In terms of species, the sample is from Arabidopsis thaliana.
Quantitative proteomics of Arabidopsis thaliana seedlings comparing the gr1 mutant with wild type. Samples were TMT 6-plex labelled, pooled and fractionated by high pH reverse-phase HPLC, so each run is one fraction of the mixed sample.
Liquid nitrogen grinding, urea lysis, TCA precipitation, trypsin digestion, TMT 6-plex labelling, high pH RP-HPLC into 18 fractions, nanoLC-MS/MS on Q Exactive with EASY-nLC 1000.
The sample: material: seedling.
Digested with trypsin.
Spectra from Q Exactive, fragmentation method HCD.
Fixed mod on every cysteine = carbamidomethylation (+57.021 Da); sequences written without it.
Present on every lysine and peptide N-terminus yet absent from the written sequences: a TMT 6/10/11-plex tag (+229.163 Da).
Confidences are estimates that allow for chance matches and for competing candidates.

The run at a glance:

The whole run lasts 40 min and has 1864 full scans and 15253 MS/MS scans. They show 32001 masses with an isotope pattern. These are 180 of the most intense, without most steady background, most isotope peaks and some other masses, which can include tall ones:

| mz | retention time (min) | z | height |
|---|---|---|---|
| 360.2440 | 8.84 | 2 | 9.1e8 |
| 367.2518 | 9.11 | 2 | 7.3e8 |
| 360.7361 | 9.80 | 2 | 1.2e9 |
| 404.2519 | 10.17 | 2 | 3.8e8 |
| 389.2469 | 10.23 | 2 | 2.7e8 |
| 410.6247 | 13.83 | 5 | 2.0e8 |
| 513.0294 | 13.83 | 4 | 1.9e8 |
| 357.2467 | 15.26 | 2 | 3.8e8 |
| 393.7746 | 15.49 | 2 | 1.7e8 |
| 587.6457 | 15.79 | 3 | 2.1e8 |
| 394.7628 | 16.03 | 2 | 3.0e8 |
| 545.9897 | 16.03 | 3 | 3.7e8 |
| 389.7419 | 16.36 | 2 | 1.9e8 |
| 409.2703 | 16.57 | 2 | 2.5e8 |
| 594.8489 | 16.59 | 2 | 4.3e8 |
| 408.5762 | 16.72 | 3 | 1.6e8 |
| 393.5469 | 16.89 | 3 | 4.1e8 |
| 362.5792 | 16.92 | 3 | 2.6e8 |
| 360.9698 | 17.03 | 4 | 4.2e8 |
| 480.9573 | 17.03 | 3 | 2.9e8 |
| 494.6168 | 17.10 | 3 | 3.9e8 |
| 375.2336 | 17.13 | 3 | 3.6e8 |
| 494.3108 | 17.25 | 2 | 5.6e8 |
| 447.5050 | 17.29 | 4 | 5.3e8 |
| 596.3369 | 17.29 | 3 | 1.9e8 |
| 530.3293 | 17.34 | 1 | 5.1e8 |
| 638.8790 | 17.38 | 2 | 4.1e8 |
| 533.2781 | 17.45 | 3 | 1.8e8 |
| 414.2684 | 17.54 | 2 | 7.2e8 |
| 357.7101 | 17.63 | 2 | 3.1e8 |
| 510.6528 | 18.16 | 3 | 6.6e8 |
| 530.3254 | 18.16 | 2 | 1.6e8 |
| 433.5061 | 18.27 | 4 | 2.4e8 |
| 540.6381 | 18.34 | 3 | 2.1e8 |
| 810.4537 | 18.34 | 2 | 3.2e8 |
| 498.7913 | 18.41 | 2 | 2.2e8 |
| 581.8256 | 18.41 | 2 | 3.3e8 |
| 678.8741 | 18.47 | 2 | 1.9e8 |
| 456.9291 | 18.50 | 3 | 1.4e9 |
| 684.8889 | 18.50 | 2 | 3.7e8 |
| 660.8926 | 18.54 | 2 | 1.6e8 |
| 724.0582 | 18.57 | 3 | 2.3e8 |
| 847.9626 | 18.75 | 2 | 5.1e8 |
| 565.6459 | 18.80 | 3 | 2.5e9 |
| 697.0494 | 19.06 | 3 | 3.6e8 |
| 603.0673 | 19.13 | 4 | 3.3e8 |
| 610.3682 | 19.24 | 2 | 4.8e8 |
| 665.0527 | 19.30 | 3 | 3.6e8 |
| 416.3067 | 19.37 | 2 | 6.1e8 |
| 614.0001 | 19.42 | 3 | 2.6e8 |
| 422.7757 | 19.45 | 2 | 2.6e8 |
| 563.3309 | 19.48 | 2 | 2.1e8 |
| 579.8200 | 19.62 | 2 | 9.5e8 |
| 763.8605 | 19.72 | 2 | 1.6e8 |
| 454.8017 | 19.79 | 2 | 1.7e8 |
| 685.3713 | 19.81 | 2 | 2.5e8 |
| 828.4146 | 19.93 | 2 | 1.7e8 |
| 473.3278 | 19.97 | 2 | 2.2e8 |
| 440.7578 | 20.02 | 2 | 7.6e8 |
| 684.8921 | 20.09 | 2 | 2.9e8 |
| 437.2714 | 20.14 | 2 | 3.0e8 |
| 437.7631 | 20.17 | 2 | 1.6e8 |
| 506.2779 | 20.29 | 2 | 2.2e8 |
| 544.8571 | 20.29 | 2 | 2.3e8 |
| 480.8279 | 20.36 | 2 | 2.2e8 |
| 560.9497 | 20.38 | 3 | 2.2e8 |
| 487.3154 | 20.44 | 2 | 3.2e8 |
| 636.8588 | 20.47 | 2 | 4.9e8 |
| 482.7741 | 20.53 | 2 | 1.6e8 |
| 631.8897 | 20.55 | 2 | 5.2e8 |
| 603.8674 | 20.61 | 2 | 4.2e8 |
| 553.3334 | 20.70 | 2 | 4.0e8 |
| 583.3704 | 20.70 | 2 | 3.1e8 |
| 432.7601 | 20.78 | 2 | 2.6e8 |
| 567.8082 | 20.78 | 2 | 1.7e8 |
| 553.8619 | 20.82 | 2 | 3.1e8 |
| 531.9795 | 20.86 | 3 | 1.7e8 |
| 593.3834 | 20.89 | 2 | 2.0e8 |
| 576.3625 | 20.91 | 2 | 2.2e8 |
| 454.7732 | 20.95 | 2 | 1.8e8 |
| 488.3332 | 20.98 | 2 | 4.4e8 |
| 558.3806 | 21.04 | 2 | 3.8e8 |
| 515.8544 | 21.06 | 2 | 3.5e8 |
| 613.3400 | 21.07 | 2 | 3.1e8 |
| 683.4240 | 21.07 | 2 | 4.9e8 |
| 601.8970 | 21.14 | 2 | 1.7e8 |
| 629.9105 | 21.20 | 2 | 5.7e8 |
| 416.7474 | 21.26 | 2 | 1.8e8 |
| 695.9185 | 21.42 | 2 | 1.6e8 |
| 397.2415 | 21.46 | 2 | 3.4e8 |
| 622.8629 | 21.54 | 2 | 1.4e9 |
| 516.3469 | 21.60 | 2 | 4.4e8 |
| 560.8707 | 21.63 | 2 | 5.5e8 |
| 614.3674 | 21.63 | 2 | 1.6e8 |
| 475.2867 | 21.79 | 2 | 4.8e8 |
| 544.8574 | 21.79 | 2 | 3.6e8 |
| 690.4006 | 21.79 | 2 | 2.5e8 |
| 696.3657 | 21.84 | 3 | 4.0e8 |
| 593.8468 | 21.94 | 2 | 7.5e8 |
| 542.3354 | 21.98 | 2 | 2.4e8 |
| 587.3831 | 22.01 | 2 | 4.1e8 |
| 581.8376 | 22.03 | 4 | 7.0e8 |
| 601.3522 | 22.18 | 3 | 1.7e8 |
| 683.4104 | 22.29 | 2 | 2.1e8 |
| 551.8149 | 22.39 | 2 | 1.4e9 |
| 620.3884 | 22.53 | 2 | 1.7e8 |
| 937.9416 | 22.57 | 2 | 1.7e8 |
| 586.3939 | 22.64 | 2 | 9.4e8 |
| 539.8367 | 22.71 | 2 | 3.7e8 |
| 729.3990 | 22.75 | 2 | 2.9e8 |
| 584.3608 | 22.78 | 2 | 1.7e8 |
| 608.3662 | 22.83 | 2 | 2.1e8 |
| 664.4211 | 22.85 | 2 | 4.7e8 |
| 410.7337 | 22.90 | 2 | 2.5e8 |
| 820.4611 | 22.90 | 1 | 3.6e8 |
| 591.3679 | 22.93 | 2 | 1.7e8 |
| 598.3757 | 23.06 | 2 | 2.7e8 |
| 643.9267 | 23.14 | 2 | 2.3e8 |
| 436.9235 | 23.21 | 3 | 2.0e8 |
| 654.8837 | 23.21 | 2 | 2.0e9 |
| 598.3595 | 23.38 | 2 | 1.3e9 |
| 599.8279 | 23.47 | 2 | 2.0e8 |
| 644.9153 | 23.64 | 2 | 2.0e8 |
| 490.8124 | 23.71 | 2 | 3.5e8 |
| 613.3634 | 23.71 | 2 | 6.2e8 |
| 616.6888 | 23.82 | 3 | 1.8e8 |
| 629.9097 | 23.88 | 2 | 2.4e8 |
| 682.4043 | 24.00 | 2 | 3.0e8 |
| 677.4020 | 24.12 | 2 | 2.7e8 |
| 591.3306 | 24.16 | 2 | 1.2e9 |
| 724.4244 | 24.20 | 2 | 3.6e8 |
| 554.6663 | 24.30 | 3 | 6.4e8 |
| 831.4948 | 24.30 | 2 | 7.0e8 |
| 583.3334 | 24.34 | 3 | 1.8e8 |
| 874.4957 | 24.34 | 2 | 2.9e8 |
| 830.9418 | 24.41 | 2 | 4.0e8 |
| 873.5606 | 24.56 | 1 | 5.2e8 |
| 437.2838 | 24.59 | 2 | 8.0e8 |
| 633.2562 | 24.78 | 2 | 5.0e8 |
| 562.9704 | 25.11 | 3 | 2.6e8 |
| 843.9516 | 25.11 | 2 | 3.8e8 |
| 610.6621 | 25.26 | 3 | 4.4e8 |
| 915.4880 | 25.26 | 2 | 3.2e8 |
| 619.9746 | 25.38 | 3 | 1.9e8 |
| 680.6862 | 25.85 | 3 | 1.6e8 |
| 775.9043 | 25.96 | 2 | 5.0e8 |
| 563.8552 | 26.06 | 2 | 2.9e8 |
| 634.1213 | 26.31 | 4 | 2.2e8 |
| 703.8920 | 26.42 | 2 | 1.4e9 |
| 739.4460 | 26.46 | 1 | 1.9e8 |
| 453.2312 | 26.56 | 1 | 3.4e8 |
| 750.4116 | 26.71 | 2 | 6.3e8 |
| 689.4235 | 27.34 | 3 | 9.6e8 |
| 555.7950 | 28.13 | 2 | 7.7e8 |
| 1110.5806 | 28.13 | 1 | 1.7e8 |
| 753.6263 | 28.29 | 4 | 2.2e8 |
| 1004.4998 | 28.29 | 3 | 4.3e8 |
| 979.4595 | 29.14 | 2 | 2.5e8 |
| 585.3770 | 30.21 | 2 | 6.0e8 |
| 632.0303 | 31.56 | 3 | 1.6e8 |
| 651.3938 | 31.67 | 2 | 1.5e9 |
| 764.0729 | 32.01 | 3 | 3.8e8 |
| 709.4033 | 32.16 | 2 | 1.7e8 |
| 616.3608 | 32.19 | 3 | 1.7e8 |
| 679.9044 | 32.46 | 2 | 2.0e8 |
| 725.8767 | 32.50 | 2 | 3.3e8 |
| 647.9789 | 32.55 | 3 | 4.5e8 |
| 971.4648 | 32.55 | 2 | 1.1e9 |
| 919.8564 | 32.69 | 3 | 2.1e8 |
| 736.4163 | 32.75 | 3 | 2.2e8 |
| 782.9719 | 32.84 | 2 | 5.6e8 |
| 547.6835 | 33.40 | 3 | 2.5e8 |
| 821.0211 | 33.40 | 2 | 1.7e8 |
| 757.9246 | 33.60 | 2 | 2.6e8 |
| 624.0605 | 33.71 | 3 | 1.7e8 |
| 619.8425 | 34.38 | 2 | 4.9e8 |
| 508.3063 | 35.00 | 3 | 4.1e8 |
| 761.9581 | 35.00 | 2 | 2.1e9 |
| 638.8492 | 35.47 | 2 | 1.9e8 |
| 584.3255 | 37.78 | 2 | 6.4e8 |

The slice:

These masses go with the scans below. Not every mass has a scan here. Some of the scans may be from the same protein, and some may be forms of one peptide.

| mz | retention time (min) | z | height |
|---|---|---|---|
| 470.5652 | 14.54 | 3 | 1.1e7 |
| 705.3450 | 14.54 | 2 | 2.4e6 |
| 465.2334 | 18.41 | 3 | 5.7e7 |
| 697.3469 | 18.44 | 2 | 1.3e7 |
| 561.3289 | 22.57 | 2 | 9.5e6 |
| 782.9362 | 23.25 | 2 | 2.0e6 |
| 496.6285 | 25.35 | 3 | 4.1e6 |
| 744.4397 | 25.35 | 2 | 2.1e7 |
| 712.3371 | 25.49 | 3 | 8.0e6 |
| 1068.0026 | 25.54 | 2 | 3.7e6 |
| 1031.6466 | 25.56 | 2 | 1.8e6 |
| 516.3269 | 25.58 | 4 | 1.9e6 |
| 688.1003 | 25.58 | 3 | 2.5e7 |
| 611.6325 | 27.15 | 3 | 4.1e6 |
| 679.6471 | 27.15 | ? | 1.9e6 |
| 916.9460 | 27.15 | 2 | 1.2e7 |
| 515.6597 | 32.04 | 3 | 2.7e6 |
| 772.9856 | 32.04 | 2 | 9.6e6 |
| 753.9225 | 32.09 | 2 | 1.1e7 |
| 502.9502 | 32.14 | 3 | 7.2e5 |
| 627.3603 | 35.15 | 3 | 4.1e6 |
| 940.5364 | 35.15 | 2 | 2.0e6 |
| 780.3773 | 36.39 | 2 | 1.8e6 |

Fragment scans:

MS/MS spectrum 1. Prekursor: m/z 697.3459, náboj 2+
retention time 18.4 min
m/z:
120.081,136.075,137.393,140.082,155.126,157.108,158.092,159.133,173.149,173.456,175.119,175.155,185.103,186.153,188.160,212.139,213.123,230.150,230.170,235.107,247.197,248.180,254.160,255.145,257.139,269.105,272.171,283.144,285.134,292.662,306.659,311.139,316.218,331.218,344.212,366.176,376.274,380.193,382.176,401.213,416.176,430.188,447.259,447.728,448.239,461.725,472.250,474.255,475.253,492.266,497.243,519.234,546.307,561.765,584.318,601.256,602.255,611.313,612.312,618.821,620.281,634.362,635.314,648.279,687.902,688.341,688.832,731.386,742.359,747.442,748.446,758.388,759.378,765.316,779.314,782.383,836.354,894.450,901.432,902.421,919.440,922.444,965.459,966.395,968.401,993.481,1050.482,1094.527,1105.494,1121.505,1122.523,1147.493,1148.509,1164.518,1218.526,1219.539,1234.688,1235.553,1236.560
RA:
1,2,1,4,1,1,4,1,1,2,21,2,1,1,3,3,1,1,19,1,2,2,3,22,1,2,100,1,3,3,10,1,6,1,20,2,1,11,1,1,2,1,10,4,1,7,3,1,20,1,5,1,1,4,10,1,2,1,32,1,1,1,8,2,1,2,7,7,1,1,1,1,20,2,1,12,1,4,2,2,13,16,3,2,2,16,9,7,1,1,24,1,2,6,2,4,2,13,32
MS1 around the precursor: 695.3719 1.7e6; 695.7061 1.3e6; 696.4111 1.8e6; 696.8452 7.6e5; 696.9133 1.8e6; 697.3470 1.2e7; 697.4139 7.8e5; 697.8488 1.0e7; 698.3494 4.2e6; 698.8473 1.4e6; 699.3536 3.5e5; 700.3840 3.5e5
Matched peaks: 175.12: y1 | 272.17: y2 | 401.21: y3 | 472.25: y4 | 635.31: y5 | 782.38: y6 | 919.44: y7 | 1050.48: y8 | 344.21: b1 | 475.25: b2 | 612.31: b3 | 759.38: b4 | 380.19: b4^2+ | 922.44: b5 | 461.73: b5^2+ | 993.48: b6 | 497.24: b6^2+ | 1122.52: b7 | 561.77: b7^2+ | 157.11: y1-18 | 158.09: y1-17 | 254.16: y2-18 | 255.15: y2-17 | 901.43: y7-18 | 902.42: y7-17 | 742.36: b4-17 | 1105.49: b7-17 | 316.22: a1 | 447.26: a2 | 584.32: a3 | 731.39: a4 | 894.45: a5 | 1094.53: a7 | 688.34: precursor-18^2+ | 688.83: precursor-17^2+ | 235.11: internal-YA | 257.14: internal-HF-28 | 269.11: internal-MH | 283.14: internal-FY-28 | 285.13: internal-HF | 311.14: internal-FY | 382.18: internal-FYA | 416.18: internal-MHF | 519.23: internal-HFYA | 120.08: imm(F) | 136.08: imm(Y) | 230.17: cleaved tag
Sequences that fit:
#1 NMHFYAEPR (prob. 0.99)

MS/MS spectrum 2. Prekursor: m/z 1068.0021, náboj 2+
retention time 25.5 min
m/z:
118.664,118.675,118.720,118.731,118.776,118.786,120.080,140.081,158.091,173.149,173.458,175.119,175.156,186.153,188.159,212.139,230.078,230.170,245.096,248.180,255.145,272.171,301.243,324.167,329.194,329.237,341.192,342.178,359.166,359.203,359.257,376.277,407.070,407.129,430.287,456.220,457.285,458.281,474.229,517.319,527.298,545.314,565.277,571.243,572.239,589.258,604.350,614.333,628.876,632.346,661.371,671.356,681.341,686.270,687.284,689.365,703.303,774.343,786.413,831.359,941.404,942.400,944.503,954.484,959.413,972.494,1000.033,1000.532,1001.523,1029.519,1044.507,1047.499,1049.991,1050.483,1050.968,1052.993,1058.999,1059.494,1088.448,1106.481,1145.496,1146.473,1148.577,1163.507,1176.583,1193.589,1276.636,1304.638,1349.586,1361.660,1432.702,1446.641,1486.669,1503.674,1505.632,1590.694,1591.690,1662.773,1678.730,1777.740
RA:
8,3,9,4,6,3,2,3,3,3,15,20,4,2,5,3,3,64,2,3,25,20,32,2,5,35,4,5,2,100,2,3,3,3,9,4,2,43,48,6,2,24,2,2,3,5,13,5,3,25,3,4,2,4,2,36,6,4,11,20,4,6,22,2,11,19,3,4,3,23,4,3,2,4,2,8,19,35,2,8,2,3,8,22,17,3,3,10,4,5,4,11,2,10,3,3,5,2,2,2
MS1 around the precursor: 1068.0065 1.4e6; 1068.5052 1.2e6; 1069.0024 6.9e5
Matched peaks: 175.12: y1 | 272.17: y2 | 359.20: y3 | 474.23: y4 | 589.26: y5 | 703.30: y6 | 774.34: y7 | 831.36: y8 | 959.41: y9 | 1106.48: y10 | 1163.51: y11 | 1349.59: y12 | 1446.64: y13 | 1503.67: y14 | 1590.69: y15 | 329.24: b1 | 458.28: b2 | 545.31: b3 | 632.35: b4 | 689.37: b5 | 786.41: b6 | 972.49: b7 | 1029.52: b8 | 1176.58: b9 | 1304.64: b10 | 1361.66: b11 | 1432.70: b12 | 158.09: y1-17 | 255.15: y2-17 | 341.19: y3-18 | 342.18: y3-17 | 456.22: y4-18 | 571.24: y5-18 | 572.24: y5-17 | 686.27: y6-17 | 941.40: y9-18 | 942.40: y9-17 | 1145.50: y11-18 | 1146.47: y11-17 | 527.30: b3-18 | 614.33: b4-18 | 671.36: b5-18 | 954.48: b7-18 | 301.24: a1 | 430.29: a2 | 517.32: a3 | 604.35: a4 | 661.37: a5 | 944.50: a7 | 1001.52: a8 | 1059.00: precursor-18^2+ | 1059.49: precursor-17^2+ | 230.08: internal-ND | 120.08: imm(F) | 230.17: cleaved tag | 1591.69: y15 iso1
Sequences that fit:
#1 VESSGPWGFQGANDDSPR (prob. 0.99)

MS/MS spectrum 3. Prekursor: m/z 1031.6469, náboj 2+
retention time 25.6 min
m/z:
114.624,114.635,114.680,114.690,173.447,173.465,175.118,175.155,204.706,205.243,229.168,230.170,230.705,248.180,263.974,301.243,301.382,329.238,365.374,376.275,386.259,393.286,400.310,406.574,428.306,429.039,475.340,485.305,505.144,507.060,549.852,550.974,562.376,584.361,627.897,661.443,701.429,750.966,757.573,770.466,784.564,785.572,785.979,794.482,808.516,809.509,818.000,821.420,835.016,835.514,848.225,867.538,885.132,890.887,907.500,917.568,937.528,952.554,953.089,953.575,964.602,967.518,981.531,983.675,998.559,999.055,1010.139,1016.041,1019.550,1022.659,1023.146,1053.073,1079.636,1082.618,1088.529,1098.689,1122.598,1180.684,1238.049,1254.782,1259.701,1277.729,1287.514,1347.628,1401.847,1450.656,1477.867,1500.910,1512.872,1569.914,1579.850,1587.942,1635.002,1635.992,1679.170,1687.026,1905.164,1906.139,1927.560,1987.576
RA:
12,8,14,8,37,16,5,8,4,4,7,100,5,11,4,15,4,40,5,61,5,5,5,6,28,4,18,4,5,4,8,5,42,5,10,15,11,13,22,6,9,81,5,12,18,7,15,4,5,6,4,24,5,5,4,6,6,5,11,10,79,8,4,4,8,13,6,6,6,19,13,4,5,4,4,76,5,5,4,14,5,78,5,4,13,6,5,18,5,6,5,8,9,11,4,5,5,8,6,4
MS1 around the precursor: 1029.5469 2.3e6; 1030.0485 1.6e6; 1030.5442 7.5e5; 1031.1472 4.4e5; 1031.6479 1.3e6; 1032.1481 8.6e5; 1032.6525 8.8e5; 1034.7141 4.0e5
Matched peaks: 376.28: y1 | 475.34: y2 | 562.38: y3 | 661.44: y4 | 808.52: y5 | 964.60: y7 | 1079.64: y8 | 1180.68: y9 | 1277.73: y10 | 1635.00: y11 | 818.00: y11^2+ | 867.54: y12^2+ | 329.24: b1 | 428.31: b2 | 785.57: b3 | 983.68: b5 | 1098.69: b6 | 549.85: b6^2+ | 1254.78: b8 | 627.90: b8^2+ | 1401.85: b9 | 701.43: b9^2+ | 1500.91: b10 | 750.97: b10^2+ | 1587.94: b11 | 794.48: b11^2+ | 1687.03: b12 | 1259.70: y10-18 | 1569.91: b11-18 | 785.98: b11-17^2+ | 835.02: b12-18^2+ | 835.51: b12-17^2+ | 301.24: a1 | 400.31: a2 | 757.57: a3 | 1022.66: precursor-18^2+ | 1023.15: precursor-17^2+ | 230.17: cleaved tag | 1635.99: y11 iso1
Sequences that fit:
#1 VVKPTDGVFVSVK (prob. 0.99)

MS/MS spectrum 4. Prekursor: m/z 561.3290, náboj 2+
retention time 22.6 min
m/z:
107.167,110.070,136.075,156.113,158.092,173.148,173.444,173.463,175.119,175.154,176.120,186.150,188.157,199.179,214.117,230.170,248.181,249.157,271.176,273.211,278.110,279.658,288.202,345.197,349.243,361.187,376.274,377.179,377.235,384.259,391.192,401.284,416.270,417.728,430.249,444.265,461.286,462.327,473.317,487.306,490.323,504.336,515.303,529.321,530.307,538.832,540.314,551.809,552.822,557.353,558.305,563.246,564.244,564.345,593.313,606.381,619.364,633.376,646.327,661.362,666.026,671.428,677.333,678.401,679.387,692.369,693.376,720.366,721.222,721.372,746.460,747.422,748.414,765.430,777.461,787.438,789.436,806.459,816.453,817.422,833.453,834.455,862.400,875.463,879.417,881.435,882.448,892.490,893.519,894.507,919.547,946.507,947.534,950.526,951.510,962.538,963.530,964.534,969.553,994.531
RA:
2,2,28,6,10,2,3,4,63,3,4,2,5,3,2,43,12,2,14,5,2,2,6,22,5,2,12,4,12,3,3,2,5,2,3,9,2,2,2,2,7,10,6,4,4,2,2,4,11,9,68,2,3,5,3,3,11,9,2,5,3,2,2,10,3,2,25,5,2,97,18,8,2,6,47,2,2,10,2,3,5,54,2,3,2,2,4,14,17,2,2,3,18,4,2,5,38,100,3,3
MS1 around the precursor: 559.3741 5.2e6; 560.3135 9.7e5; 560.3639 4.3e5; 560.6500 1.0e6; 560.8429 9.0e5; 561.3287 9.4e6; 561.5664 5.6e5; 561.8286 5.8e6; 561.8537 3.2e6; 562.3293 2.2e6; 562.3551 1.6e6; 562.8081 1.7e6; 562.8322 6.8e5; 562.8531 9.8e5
Matched peaks: 175.12: y1 | 288.20: y2 | 401.28: y3 | 564.35: y4 | 777.46: y6 | 345.20: b1 | 444.27: b2 | 558.31: b3 | 721.37: b4 | 834.46: b5 | 947.53: b6 | 158.09: y1-17 | 271.18: y2-17 | 384.26: y3-17 | 661.36: y5-17 | 817.42: b5-17 | 416.27: a2 | 530.31: a3 | 693.38: a4 | 806.46: a5 | 919.55: a6 | 214.12: internal-VN | 377.18: internal-VNY | 136.08: imm(Y) | 230.17: cleaved tag | 176.12: y1 iso1
Sequences that fit:
#1 DVNYIIR (prob. 0.99)

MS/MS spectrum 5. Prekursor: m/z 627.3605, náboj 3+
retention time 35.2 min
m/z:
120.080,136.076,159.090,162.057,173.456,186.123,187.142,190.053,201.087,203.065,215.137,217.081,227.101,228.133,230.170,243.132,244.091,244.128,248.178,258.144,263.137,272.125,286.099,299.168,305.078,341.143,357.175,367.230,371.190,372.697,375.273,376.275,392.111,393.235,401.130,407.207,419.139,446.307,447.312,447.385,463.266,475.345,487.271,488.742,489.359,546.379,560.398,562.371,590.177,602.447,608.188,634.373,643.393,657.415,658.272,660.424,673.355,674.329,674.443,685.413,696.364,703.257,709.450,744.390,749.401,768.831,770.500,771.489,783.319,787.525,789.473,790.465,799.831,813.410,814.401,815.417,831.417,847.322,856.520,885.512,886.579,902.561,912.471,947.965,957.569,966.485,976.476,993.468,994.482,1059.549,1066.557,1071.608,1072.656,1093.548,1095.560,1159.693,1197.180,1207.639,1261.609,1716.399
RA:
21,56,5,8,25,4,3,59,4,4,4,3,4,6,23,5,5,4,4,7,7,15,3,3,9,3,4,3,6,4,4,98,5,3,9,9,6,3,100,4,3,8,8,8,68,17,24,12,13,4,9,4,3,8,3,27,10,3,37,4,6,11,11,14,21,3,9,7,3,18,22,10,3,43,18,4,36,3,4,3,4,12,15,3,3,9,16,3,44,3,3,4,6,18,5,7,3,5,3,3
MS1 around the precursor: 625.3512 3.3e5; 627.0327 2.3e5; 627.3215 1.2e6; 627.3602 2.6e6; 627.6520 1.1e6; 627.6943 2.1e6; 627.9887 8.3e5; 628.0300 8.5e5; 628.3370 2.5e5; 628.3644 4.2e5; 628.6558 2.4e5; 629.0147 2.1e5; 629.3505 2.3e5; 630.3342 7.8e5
Matched peaks: 376.28: y1 | 489.36: y2 | 560.40: y3 | 674.44: y4 | 787.53: y5 | 886.58: y6 | 487.27: b2 | 673.36: b3 | 744.39: b4 | 831.42: b5 | 994.48: b6 | 1093.55: b7 | 657.42: y4-17 | 770.50: y5-17 | 813.41: b5-18 | 814.40: b5-17 | 976.48: b6-18 | 966.49: a6 | 228.13: internal-LN | 263.14: internal-YV | 136.08: imm(Y) | 159.09: imm(W) | 230.17: cleaved tag
Sequences that fit:
#1 EQWASYVLNAIK (prob. 0.99)

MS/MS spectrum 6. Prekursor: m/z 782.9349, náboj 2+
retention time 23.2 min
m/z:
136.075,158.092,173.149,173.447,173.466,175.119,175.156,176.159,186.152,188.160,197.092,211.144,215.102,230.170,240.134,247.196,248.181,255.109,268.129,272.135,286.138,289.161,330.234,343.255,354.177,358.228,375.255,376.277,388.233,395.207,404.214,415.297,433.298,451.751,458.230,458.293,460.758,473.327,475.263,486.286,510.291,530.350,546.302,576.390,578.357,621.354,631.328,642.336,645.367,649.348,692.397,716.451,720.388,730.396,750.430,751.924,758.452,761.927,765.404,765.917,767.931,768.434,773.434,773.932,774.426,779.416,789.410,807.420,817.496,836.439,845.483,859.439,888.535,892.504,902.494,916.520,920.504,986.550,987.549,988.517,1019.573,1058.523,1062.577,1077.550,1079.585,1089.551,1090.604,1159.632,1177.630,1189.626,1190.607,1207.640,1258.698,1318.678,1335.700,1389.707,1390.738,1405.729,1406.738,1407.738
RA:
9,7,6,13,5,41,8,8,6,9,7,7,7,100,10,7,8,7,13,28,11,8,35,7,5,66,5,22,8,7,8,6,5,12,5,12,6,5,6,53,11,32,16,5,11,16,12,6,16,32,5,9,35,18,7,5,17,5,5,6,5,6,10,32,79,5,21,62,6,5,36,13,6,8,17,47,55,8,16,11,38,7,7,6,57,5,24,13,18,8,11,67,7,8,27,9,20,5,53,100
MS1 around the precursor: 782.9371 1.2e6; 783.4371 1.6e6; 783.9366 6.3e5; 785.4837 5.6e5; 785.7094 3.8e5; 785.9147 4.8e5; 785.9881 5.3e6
Matched peaks: 175.12: y1 | 289.16: y2 | 388.23: y3 | 475.26: y4 | 546.30: y5 | 645.37: y6 | 758.45: y7 | 845.48: y8 | 916.52: y9 | 1079.59: y10 | 1207.64: y11 | 358.23: b1 | 486.29: b2 | 649.35: b3 | 720.39: b4 | 807.42: b5 | 920.50: b6 | 1019.57: b7 | 1090.60: b8 | 1177.63: b9 | 158.09: y1-17 | 272.14: y2-17 | 458.23: y4-17 | 1189.63: y11-18 | 1190.61: y11-17 | 789.41: b5-18 | 902.49: b6-18 | 1159.63: b9-18 | 1258.70: b10-18 | 330.23: a1 | 458.29: a2 | 621.35: a3 | 692.40: a4 | 892.50: a6 | 773.93: precursor-18^2+ | 774.43: precursor-17^2+ | 136.08: imm(Y) | 230.17: cleaved tag
Sequences that fit:
#1 QQYASIVASVNR (prob. 0.99)

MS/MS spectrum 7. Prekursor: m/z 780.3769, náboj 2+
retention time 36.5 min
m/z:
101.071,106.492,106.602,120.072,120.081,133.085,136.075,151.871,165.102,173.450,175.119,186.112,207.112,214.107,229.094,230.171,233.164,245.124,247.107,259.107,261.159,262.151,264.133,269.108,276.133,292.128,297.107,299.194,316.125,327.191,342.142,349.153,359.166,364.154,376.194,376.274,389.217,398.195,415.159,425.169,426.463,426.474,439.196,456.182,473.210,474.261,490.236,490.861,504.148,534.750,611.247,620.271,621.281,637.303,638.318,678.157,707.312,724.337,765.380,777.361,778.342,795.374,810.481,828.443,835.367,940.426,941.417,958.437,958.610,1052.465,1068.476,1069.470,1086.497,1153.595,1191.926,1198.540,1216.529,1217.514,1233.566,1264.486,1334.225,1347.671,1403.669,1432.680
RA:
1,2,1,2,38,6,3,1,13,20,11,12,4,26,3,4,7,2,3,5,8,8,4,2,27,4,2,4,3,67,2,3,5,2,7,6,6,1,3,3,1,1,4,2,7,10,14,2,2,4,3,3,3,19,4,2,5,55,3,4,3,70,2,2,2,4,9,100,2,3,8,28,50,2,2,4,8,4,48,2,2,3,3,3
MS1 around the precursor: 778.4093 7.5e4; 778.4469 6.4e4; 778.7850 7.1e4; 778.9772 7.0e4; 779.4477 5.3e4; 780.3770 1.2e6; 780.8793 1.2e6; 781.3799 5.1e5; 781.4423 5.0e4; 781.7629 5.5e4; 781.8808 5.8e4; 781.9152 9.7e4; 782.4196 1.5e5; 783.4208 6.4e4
Matched peaks: none
Sequences that fit: unassigned

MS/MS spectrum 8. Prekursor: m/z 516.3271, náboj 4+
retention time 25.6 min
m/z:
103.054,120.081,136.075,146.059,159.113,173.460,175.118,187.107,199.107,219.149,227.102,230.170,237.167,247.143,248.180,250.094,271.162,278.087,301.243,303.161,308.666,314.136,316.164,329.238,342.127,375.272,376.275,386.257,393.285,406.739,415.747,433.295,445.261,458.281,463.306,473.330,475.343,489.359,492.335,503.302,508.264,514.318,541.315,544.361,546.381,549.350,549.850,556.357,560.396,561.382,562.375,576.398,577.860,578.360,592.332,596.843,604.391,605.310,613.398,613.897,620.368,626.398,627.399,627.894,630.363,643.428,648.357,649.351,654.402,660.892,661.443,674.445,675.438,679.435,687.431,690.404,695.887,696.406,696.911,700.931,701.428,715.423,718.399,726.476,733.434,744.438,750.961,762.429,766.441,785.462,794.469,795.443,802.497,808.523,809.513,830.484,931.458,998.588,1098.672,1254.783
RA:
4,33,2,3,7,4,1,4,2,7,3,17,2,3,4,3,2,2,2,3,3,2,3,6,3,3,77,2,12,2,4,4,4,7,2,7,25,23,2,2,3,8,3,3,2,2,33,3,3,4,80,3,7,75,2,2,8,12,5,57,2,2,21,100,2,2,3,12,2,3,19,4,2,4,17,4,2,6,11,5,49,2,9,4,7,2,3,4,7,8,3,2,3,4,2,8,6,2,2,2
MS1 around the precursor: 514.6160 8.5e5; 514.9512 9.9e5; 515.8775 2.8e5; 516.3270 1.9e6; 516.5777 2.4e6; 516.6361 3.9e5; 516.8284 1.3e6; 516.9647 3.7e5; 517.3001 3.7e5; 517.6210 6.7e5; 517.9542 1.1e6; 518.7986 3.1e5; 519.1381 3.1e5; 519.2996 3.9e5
Same neutral mass as scan 3, in a different charge state and at about the same time. Recurring here: scan 3's b8, b8^2+, b9^2+, b10^2+, y1, y2, y3 and y4.
Matched peaks: 376.28: y1 | 475.34: y2 | 562.38: y3 | 661.44: y4 | 329.24: b1 | 393.29: b3^2+ | 492.34: b5^2+ | 549.85: b6^2+ | 578.36: b7^2+ | 1254.78: b8 | 627.89: b8^2+ | 701.43: b9^2+ | 750.96: b10^2+ | 544.36: y3-18 | 643.43: y4-18 | 630.36: y10-18^2+ | 433.30: b4-17^2+ | 301.24: a1 | 159.11: internal-VS-28 | 187.11: internal-VS | 199.11: internal-PT | 219.15: internal-VF-28 | 247.14: internal-VF | 314.14: internal-PTD | 120.08: imm(F) | 230.17: cleaved tag
Sequences that fit:
#1 VVKPTDGVFVSVK (prob. 0.99)

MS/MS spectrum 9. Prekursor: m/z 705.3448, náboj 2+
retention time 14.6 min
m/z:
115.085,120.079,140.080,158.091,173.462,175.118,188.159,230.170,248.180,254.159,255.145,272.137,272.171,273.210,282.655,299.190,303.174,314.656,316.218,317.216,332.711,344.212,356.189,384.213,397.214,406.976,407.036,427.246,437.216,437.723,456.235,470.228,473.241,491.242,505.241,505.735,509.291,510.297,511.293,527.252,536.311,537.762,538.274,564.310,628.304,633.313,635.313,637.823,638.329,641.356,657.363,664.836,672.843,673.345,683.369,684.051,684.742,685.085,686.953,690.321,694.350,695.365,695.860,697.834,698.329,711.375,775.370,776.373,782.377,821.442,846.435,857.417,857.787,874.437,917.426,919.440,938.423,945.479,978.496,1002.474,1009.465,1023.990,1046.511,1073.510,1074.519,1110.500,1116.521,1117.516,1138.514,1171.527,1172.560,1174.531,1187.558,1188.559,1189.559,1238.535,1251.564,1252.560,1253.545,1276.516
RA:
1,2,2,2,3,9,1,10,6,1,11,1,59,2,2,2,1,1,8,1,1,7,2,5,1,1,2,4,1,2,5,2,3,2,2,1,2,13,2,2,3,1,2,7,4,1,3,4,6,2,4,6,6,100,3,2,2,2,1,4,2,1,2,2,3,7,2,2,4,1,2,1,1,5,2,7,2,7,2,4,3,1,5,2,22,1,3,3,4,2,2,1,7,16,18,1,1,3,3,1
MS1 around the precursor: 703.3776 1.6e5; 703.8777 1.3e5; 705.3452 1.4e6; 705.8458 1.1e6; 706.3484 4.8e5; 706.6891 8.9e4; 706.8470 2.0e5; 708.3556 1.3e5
Relative to scan 1, the neutral mass is about 16.00 Da heavier. Recurring here: scan 1's b1, y1, y2, y5, y6 and y7. Shifted by that mass: scan 1's b2 to 491.24, b3 to 628.30, b4 to 775.37, b5 to 938.42, b6 to 1009.47.
Matched peaks: 175.12: y1 | 272.17: y2 | 635.31: y5 | 782.38: y6 | 919.44: y7 | 344.21: b1 | 491.24: b2 | 628.30: b3 | 775.37: b4 | 938.42: b5 | 1009.47: b6 | 505.24: b6^2+ | 1138.51: b7 | 158.09: y1-17 | 254.16: y2-18 | 255.15: y2-17 | 1002.47: y8-64 | 427.25: b2-64 | 473.24: b2-18 | 564.31: b3-64 | 711.38: b4-64 | 874.44: b5-64 | 945.48: b6-64 | 1074.52: b7-64 | 316.22: a1 | 673.35: precursor-64^2+ | 120.08: imm(F) | 230.17: cleaved tag
Sequences that fit:
#1 NM[Oxidation]HFYAEPR (prob. 0.99)

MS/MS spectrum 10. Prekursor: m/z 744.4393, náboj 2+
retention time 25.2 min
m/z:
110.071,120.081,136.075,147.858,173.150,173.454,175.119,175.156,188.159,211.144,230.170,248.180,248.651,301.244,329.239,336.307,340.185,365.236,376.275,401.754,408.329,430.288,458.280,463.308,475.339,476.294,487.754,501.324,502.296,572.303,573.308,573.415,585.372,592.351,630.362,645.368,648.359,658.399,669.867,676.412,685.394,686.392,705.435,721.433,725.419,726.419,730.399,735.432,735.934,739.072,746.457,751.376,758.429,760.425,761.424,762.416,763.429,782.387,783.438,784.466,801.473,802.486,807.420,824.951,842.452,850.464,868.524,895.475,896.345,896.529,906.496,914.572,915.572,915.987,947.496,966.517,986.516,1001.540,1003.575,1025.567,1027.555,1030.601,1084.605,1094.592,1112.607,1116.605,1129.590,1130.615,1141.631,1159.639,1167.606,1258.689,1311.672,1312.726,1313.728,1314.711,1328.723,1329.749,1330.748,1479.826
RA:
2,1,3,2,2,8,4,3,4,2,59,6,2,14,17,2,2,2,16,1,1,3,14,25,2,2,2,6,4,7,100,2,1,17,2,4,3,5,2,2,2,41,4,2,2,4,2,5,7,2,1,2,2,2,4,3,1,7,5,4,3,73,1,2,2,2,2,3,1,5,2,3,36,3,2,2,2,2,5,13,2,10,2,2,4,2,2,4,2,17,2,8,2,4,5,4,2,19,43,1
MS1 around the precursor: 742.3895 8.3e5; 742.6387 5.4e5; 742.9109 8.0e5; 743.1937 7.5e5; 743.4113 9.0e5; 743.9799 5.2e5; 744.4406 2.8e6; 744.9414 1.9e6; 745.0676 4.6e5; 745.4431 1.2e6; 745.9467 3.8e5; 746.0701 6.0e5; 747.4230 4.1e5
Matched peaks: 376.28: y1 | 463.31: y2 | 592.35: y3 | 705.44: y4 | 802.49: y5 | 915.57: y6 | 1030.60: y7 | 1159.64: y8 | 329.24: b1 | 458.28: b2 | 573.31: b3 | 686.39: b4 | 783.44: b5 | 896.53: b6 | 1025.57: b7 | 1112.61: b8 | 1141.63: y8-18 | 1094.59: b8-18 | 301.24: a1 | 430.29: a2 | 658.40: a4 | 1084.61: a8 | 735.43: precursor-18^2+ | 211.14: internal-LP | 340.19: internal-PIE | 230.17: cleaved tag | 735.93: precursor-18^2+ iso1
Sequences that fit:
#1 VEDLPIESK (prob. 0.99)

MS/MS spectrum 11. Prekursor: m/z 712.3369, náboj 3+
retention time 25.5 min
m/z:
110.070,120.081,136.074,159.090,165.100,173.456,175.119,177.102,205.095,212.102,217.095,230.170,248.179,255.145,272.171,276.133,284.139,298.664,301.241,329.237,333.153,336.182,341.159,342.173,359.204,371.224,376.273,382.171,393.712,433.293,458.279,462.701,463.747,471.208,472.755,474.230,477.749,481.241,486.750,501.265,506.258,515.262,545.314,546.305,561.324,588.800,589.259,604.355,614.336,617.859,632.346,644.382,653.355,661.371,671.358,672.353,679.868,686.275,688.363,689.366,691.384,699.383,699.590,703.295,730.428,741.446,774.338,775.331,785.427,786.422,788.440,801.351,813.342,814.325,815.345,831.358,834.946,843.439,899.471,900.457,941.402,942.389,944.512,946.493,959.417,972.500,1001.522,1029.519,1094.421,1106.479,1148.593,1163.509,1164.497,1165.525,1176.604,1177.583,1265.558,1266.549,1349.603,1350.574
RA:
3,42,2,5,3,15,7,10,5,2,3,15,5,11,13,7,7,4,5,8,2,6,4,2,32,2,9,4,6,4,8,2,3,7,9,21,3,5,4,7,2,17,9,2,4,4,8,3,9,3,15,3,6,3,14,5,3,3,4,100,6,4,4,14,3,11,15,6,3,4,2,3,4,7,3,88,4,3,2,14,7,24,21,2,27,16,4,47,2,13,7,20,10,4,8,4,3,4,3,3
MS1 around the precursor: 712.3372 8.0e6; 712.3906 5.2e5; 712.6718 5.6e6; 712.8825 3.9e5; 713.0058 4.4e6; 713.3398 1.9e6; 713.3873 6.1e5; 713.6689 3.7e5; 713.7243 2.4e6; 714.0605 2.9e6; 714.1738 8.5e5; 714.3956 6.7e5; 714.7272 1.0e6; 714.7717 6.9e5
Same neutral mass as scan 2, in a different charge state and at about the same time. Shared peaks include that scan's y4, y5, y6, y7, y8, y9, y10 and y11.
Matched peaks: 175.12: y1 | 272.17: y2 | 359.20: y3 | 474.23: y4 | 589.26: y5 | 703.30: y6 | 774.34: y7 | 831.36: y8 | 959.42: y9 | 1106.48: y10 | 1163.51: y11 | 329.24: b1 | 458.28: b2 | 545.31: b3 | 632.35: b4 | 689.37: b5 | 786.42: b6 | 972.50: b7 | 1029.52: b8 | 255.15: y2-17 | 342.17: y3-17 | 686.28: y6-17 | 813.34: y8-18 | 814.33: y8-17 | 941.40: y9-18 | 942.39: y9-17 | 471.21: y9-18^2+ | 614.34: b4-18 | 671.36: b5-18 | 301.24: a1 | 661.37: a5 | 1001.52: a8 | 177.10: internal-GF-28 | 205.10: internal-GF | 276.13: internal-FQ | 284.14: internal-PW | 333.15: internal-GFQ | 341.16: internal-GPW | 120.08: imm(F) | 159.09: imm(W) | 230.17: cleaved tag
Sequences that fit:
#1 VESSGPWGFQGANDDSPR (prob. 0.99)

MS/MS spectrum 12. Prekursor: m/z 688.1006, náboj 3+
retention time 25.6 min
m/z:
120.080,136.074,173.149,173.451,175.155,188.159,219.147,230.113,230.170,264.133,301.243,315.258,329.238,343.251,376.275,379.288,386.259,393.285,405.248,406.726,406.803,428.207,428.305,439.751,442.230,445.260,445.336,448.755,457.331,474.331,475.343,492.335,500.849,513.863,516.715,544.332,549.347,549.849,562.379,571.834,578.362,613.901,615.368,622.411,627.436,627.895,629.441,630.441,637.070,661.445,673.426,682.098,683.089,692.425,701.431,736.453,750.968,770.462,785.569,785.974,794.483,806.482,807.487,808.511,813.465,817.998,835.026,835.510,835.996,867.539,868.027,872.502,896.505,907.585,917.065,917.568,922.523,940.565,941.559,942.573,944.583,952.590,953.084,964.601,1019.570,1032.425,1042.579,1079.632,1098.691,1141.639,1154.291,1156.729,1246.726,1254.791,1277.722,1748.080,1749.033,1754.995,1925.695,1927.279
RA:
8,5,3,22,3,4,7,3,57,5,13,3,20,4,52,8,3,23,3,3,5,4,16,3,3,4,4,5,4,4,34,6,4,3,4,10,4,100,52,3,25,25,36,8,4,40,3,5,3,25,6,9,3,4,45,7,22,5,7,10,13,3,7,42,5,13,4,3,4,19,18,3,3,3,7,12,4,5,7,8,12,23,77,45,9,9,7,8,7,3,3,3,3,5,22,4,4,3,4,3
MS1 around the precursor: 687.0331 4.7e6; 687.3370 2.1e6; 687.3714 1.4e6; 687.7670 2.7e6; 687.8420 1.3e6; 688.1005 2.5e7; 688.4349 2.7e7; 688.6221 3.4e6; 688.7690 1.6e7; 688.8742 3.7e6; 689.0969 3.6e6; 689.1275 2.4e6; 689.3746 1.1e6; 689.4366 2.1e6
The same neutral mass as scan 8, at another charge and at about the same time. Recurring here: scan 8's b8, b8^2+, b9^2+, b10^2+, y1, y2, y3 and y4.
Matched peaks: 376.28: y1 | 475.34: y2 | 562.38: y3 | 661.45: y4 | 808.51: y5 | 907.59: y6 | 964.60: y7 | 1079.63: y8 | 1277.72: y10 | 818.00: y11^2+ | 867.54: y12^2+ | 329.24: b1 | 428.31: b2 | 785.57: b3 | 393.29: b3^2+ | 492.34: b5^2+ | 1098.69: b6 | 549.85: b6^2+ | 578.36: b7^2+ | 1254.79: b8 | 627.90: b8^2+ | 701.43: b9^2+ | 750.97: b10^2+ | 794.48: b11^2+ | 457.33: y2-18 | 692.43: b9-18^2+ | 785.97: b11-17^2+ | 835.51: b12-17^2+ | 301.24: a1 | 682.10: precursor-18^3+ | 120.08: imm(F) | 230.17: cleaved tag
Sequences that fit:
#1 VVKPTDGVFVSVK (prob. 0.99)

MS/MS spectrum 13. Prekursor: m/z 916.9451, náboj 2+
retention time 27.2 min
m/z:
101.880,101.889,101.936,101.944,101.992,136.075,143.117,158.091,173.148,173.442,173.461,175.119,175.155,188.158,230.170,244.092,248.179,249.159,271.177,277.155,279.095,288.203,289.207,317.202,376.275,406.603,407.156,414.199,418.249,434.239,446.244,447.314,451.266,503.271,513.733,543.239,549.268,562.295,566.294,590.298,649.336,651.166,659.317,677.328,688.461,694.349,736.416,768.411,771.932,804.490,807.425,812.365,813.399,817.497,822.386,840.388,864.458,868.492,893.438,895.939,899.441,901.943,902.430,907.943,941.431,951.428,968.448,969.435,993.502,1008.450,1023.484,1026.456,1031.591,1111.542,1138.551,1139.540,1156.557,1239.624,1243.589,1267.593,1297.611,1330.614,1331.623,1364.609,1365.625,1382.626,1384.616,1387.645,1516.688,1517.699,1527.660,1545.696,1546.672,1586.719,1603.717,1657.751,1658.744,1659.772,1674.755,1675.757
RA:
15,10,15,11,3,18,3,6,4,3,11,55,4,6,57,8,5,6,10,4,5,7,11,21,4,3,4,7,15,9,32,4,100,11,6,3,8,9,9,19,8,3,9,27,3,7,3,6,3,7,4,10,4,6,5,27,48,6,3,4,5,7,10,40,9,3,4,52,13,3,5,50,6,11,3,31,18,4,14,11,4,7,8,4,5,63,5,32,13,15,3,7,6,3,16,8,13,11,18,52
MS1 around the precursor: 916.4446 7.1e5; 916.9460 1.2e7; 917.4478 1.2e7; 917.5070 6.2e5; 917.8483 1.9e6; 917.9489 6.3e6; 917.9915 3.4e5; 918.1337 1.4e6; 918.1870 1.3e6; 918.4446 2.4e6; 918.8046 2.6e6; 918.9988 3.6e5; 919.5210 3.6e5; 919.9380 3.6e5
Matched peaks: 175.12: y1 | 288.20: y2 | 451.27: y3 | 566.29: y4 | 694.35: y5 | 807.43: y6 | 864.46: y7 | 993.50: y8 | 1156.56: y9 | 1243.59: y10 | 1330.61: y11 | 1387.65: y12 | 1516.69: y13 | 317.20: b1 | 446.24: b2 | 503.27: b3 | 590.30: b4 | 677.33: b5 | 840.39: b6 | 969.44: b7 | 1026.46: b8 | 1139.54: b9 | 1267.59: b10 | 1382.63: b11 | 1545.70: b12 | 158.09: y1-17 | 271.18: y2-17 | 434.24: y3-17 | 549.27: y4-17 | 1138.55: y9-18 | 659.32: b5-18 | 822.39: b6-18 | 951.43: b7-18 | 1008.45: b8-18 | 1364.61: b11-18 | 1527.66: b12-18 | 289.21: a1 | 418.25: a2 | 649.34: a5 | 1111.54: a9 | 1517.70: a12 | 907.94: precursor-18^2+ | 244.09: internal-QD | 249.16: internal-YL-28 | 277.16: internal-YL | 279.10: internal-DY | 407.16: internal-QDY | 414.20: internal-GLQD | 136.08: imm(Y) | 230.17: cleaved tag | 1331.62: y11 iso1
Sequences that fit:
#1 SEGSSYEGLQDYLR (prob. 0.99)

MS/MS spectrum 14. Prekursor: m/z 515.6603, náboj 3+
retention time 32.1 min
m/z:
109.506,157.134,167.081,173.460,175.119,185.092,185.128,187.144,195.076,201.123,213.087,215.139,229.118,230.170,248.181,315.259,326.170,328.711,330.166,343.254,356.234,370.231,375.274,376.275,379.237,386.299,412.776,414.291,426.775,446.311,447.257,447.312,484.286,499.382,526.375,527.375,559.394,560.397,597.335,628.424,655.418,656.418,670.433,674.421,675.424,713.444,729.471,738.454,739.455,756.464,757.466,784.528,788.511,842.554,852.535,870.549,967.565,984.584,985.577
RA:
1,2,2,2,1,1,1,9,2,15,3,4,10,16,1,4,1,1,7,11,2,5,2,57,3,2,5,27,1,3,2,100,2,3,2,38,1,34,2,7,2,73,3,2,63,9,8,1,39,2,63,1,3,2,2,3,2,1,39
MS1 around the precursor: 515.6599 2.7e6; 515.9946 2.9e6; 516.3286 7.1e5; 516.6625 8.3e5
Matched peaks: 376.28: y1 | 447.31: y2 | 560.40: y3 | 675.42: y4 | 788.51: y5 | 343.25: b1 | 414.29: b2 | 527.38: b3 | 656.42: b4 | 757.47: b5 | 870.55: b6 | 985.58: b7 | 739.46: b5-18 | 852.54: b6-18 | 967.57: b7-18 | 315.26: a1 | 386.30: a2 | 499.38: a3 | 628.42: a4 | 729.47: a5 | 842.55: a6 | 157.13: internal-AL-28 | 185.13: internal-AL | 187.14: internal-TI-28 | 201.12: internal-ID-28 | 215.14: internal-TI | 229.12: internal-ID | 330.17: internal-TID | 230.17: cleaved tag
Sequences that fit:
#1 LALETIDLAK (prob. 0.99)

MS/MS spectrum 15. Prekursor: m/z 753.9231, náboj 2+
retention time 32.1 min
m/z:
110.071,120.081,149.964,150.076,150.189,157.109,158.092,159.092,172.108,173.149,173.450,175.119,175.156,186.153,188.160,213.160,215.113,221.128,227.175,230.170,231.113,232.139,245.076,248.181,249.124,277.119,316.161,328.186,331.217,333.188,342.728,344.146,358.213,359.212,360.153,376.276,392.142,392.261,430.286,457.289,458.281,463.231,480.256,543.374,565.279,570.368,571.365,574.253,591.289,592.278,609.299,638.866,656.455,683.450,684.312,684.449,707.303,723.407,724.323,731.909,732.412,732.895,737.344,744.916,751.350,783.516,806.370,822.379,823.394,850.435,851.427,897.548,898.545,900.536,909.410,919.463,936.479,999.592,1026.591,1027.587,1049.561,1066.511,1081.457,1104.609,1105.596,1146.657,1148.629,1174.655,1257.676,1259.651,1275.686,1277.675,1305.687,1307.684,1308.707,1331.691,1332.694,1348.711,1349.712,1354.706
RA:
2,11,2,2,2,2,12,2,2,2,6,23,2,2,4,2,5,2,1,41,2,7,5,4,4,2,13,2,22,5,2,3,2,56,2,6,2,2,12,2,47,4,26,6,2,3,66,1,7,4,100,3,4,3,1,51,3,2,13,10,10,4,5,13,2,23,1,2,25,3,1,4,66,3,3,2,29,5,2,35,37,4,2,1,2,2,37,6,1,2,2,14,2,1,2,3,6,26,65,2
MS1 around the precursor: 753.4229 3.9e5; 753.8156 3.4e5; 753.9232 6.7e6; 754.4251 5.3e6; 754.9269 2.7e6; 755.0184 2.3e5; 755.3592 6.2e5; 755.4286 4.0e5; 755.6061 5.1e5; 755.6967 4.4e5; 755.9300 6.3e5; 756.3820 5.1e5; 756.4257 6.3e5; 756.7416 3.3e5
Matched peaks: 175.12: y1 | 232.14: y2 | 333.19: y3 | 480.26: y4 | 609.30: y5 | 724.32: y6 | 823.39: y7 | 936.48: y8 | 1049.56: y9 | 1148.63: y10 | 359.21: b1 | 458.28: b2 | 571.37: b3 | 684.45: b4 | 783.52: b5 | 898.55: b6 | 1027.59: b7 | 1174.66: b8 | 157.11: y1-18 | 158.09: y1-17 | 215.11: y2-17 | 316.16: y3-17 | 463.23: y4-17 | 591.29: y5-18 | 592.28: y5-17 | 707.30: y6-17 | 806.37: y7-17 | 331.22: a1 | 430.29: a2 | 543.37: a3 | 656.46: a4 | 999.59: a7 | 1146.66: a8 | 744.92: precursor-18^2+ | 213.16: internal-VL | 221.13: internal-FT-28 | 227.18: internal-LI | 231.11: internal-FT-18 | 245.08: internal-DE | 249.12: internal-FT | 277.12: internal-EF | 328.19: internal-IVD | 344.15: internal-VDE | 392.14: internal-DEF | 120.08: imm(F) | 230.17: cleaved tag
Sequences that fit:
#1 EVLIVDEFTGR (prob. 0.99)

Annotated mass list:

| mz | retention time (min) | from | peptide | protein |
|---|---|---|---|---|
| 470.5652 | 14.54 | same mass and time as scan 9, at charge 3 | NM[Oxidation]HFYAEPR | CSP41A |
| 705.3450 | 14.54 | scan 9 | NM[Oxidation]HFYAEPR | CSP41A |
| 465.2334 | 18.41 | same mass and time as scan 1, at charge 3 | NMHFYAEPR | CSP41A |
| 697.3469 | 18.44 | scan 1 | NMHFYAEPR | CSP41A |
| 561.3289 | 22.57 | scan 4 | DVNYIIR | SECA1 |
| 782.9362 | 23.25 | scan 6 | QQYASIVASVNR | SECA1 |
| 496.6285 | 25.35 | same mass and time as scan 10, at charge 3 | VEDLPIESK | SECA1 |
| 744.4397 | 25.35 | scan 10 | VEDLPIESK | SECA1 |
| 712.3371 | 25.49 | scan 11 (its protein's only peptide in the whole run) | VESSGPWGFQGANDDSPR | PAO (rests on one peptide) |
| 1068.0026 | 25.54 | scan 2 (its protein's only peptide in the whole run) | VESSGPWGFQGANDDSPR | PAO (rests on one peptide) |
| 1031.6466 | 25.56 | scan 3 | VVKPTDGVFVSVK | SECA1 |
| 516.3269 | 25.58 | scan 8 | VVKPTDGVFVSVK | SECA1 |
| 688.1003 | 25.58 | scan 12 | VVKPTDGVFVSVK | SECA1 |
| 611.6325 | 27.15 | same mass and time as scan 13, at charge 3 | SEGSSYEGLQDYLR | SECA1 |
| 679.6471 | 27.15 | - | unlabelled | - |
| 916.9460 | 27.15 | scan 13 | SEGSSYEGLQDYLR | SECA1 |
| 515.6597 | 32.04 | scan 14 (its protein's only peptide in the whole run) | LALETIDLAK | hypothetical protein (A0A7G2EEZ1) (rests on one peptide) |
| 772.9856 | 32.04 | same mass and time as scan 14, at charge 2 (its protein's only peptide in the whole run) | LALETIDLAK | hypothetical protein (A0A7G2EEZ1) (rests on one peptide) |
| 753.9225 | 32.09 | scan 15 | EVLIVDEFTGR | SECA1 |
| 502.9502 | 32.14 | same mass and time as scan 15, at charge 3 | EVLIVDEFTGR | SECA1 |
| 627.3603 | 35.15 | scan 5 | EQWASYVLNAIK | SECA1 |
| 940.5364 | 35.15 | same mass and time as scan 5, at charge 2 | EQWASYVLNAIK | SECA1 |
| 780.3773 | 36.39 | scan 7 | unlabelled | - |

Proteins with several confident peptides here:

- Scans 3, 4, 5, 6, 8, 10, 12, 13 and 15: 7 peptides of Protein translocase subunit SECA1, chloroplastic (SECA1, Q9SYI0). These scans cover residues 93-104, 359-370, 378-384, 387-397, 592-604, 759-767 and 873-886 of its 1022 residues.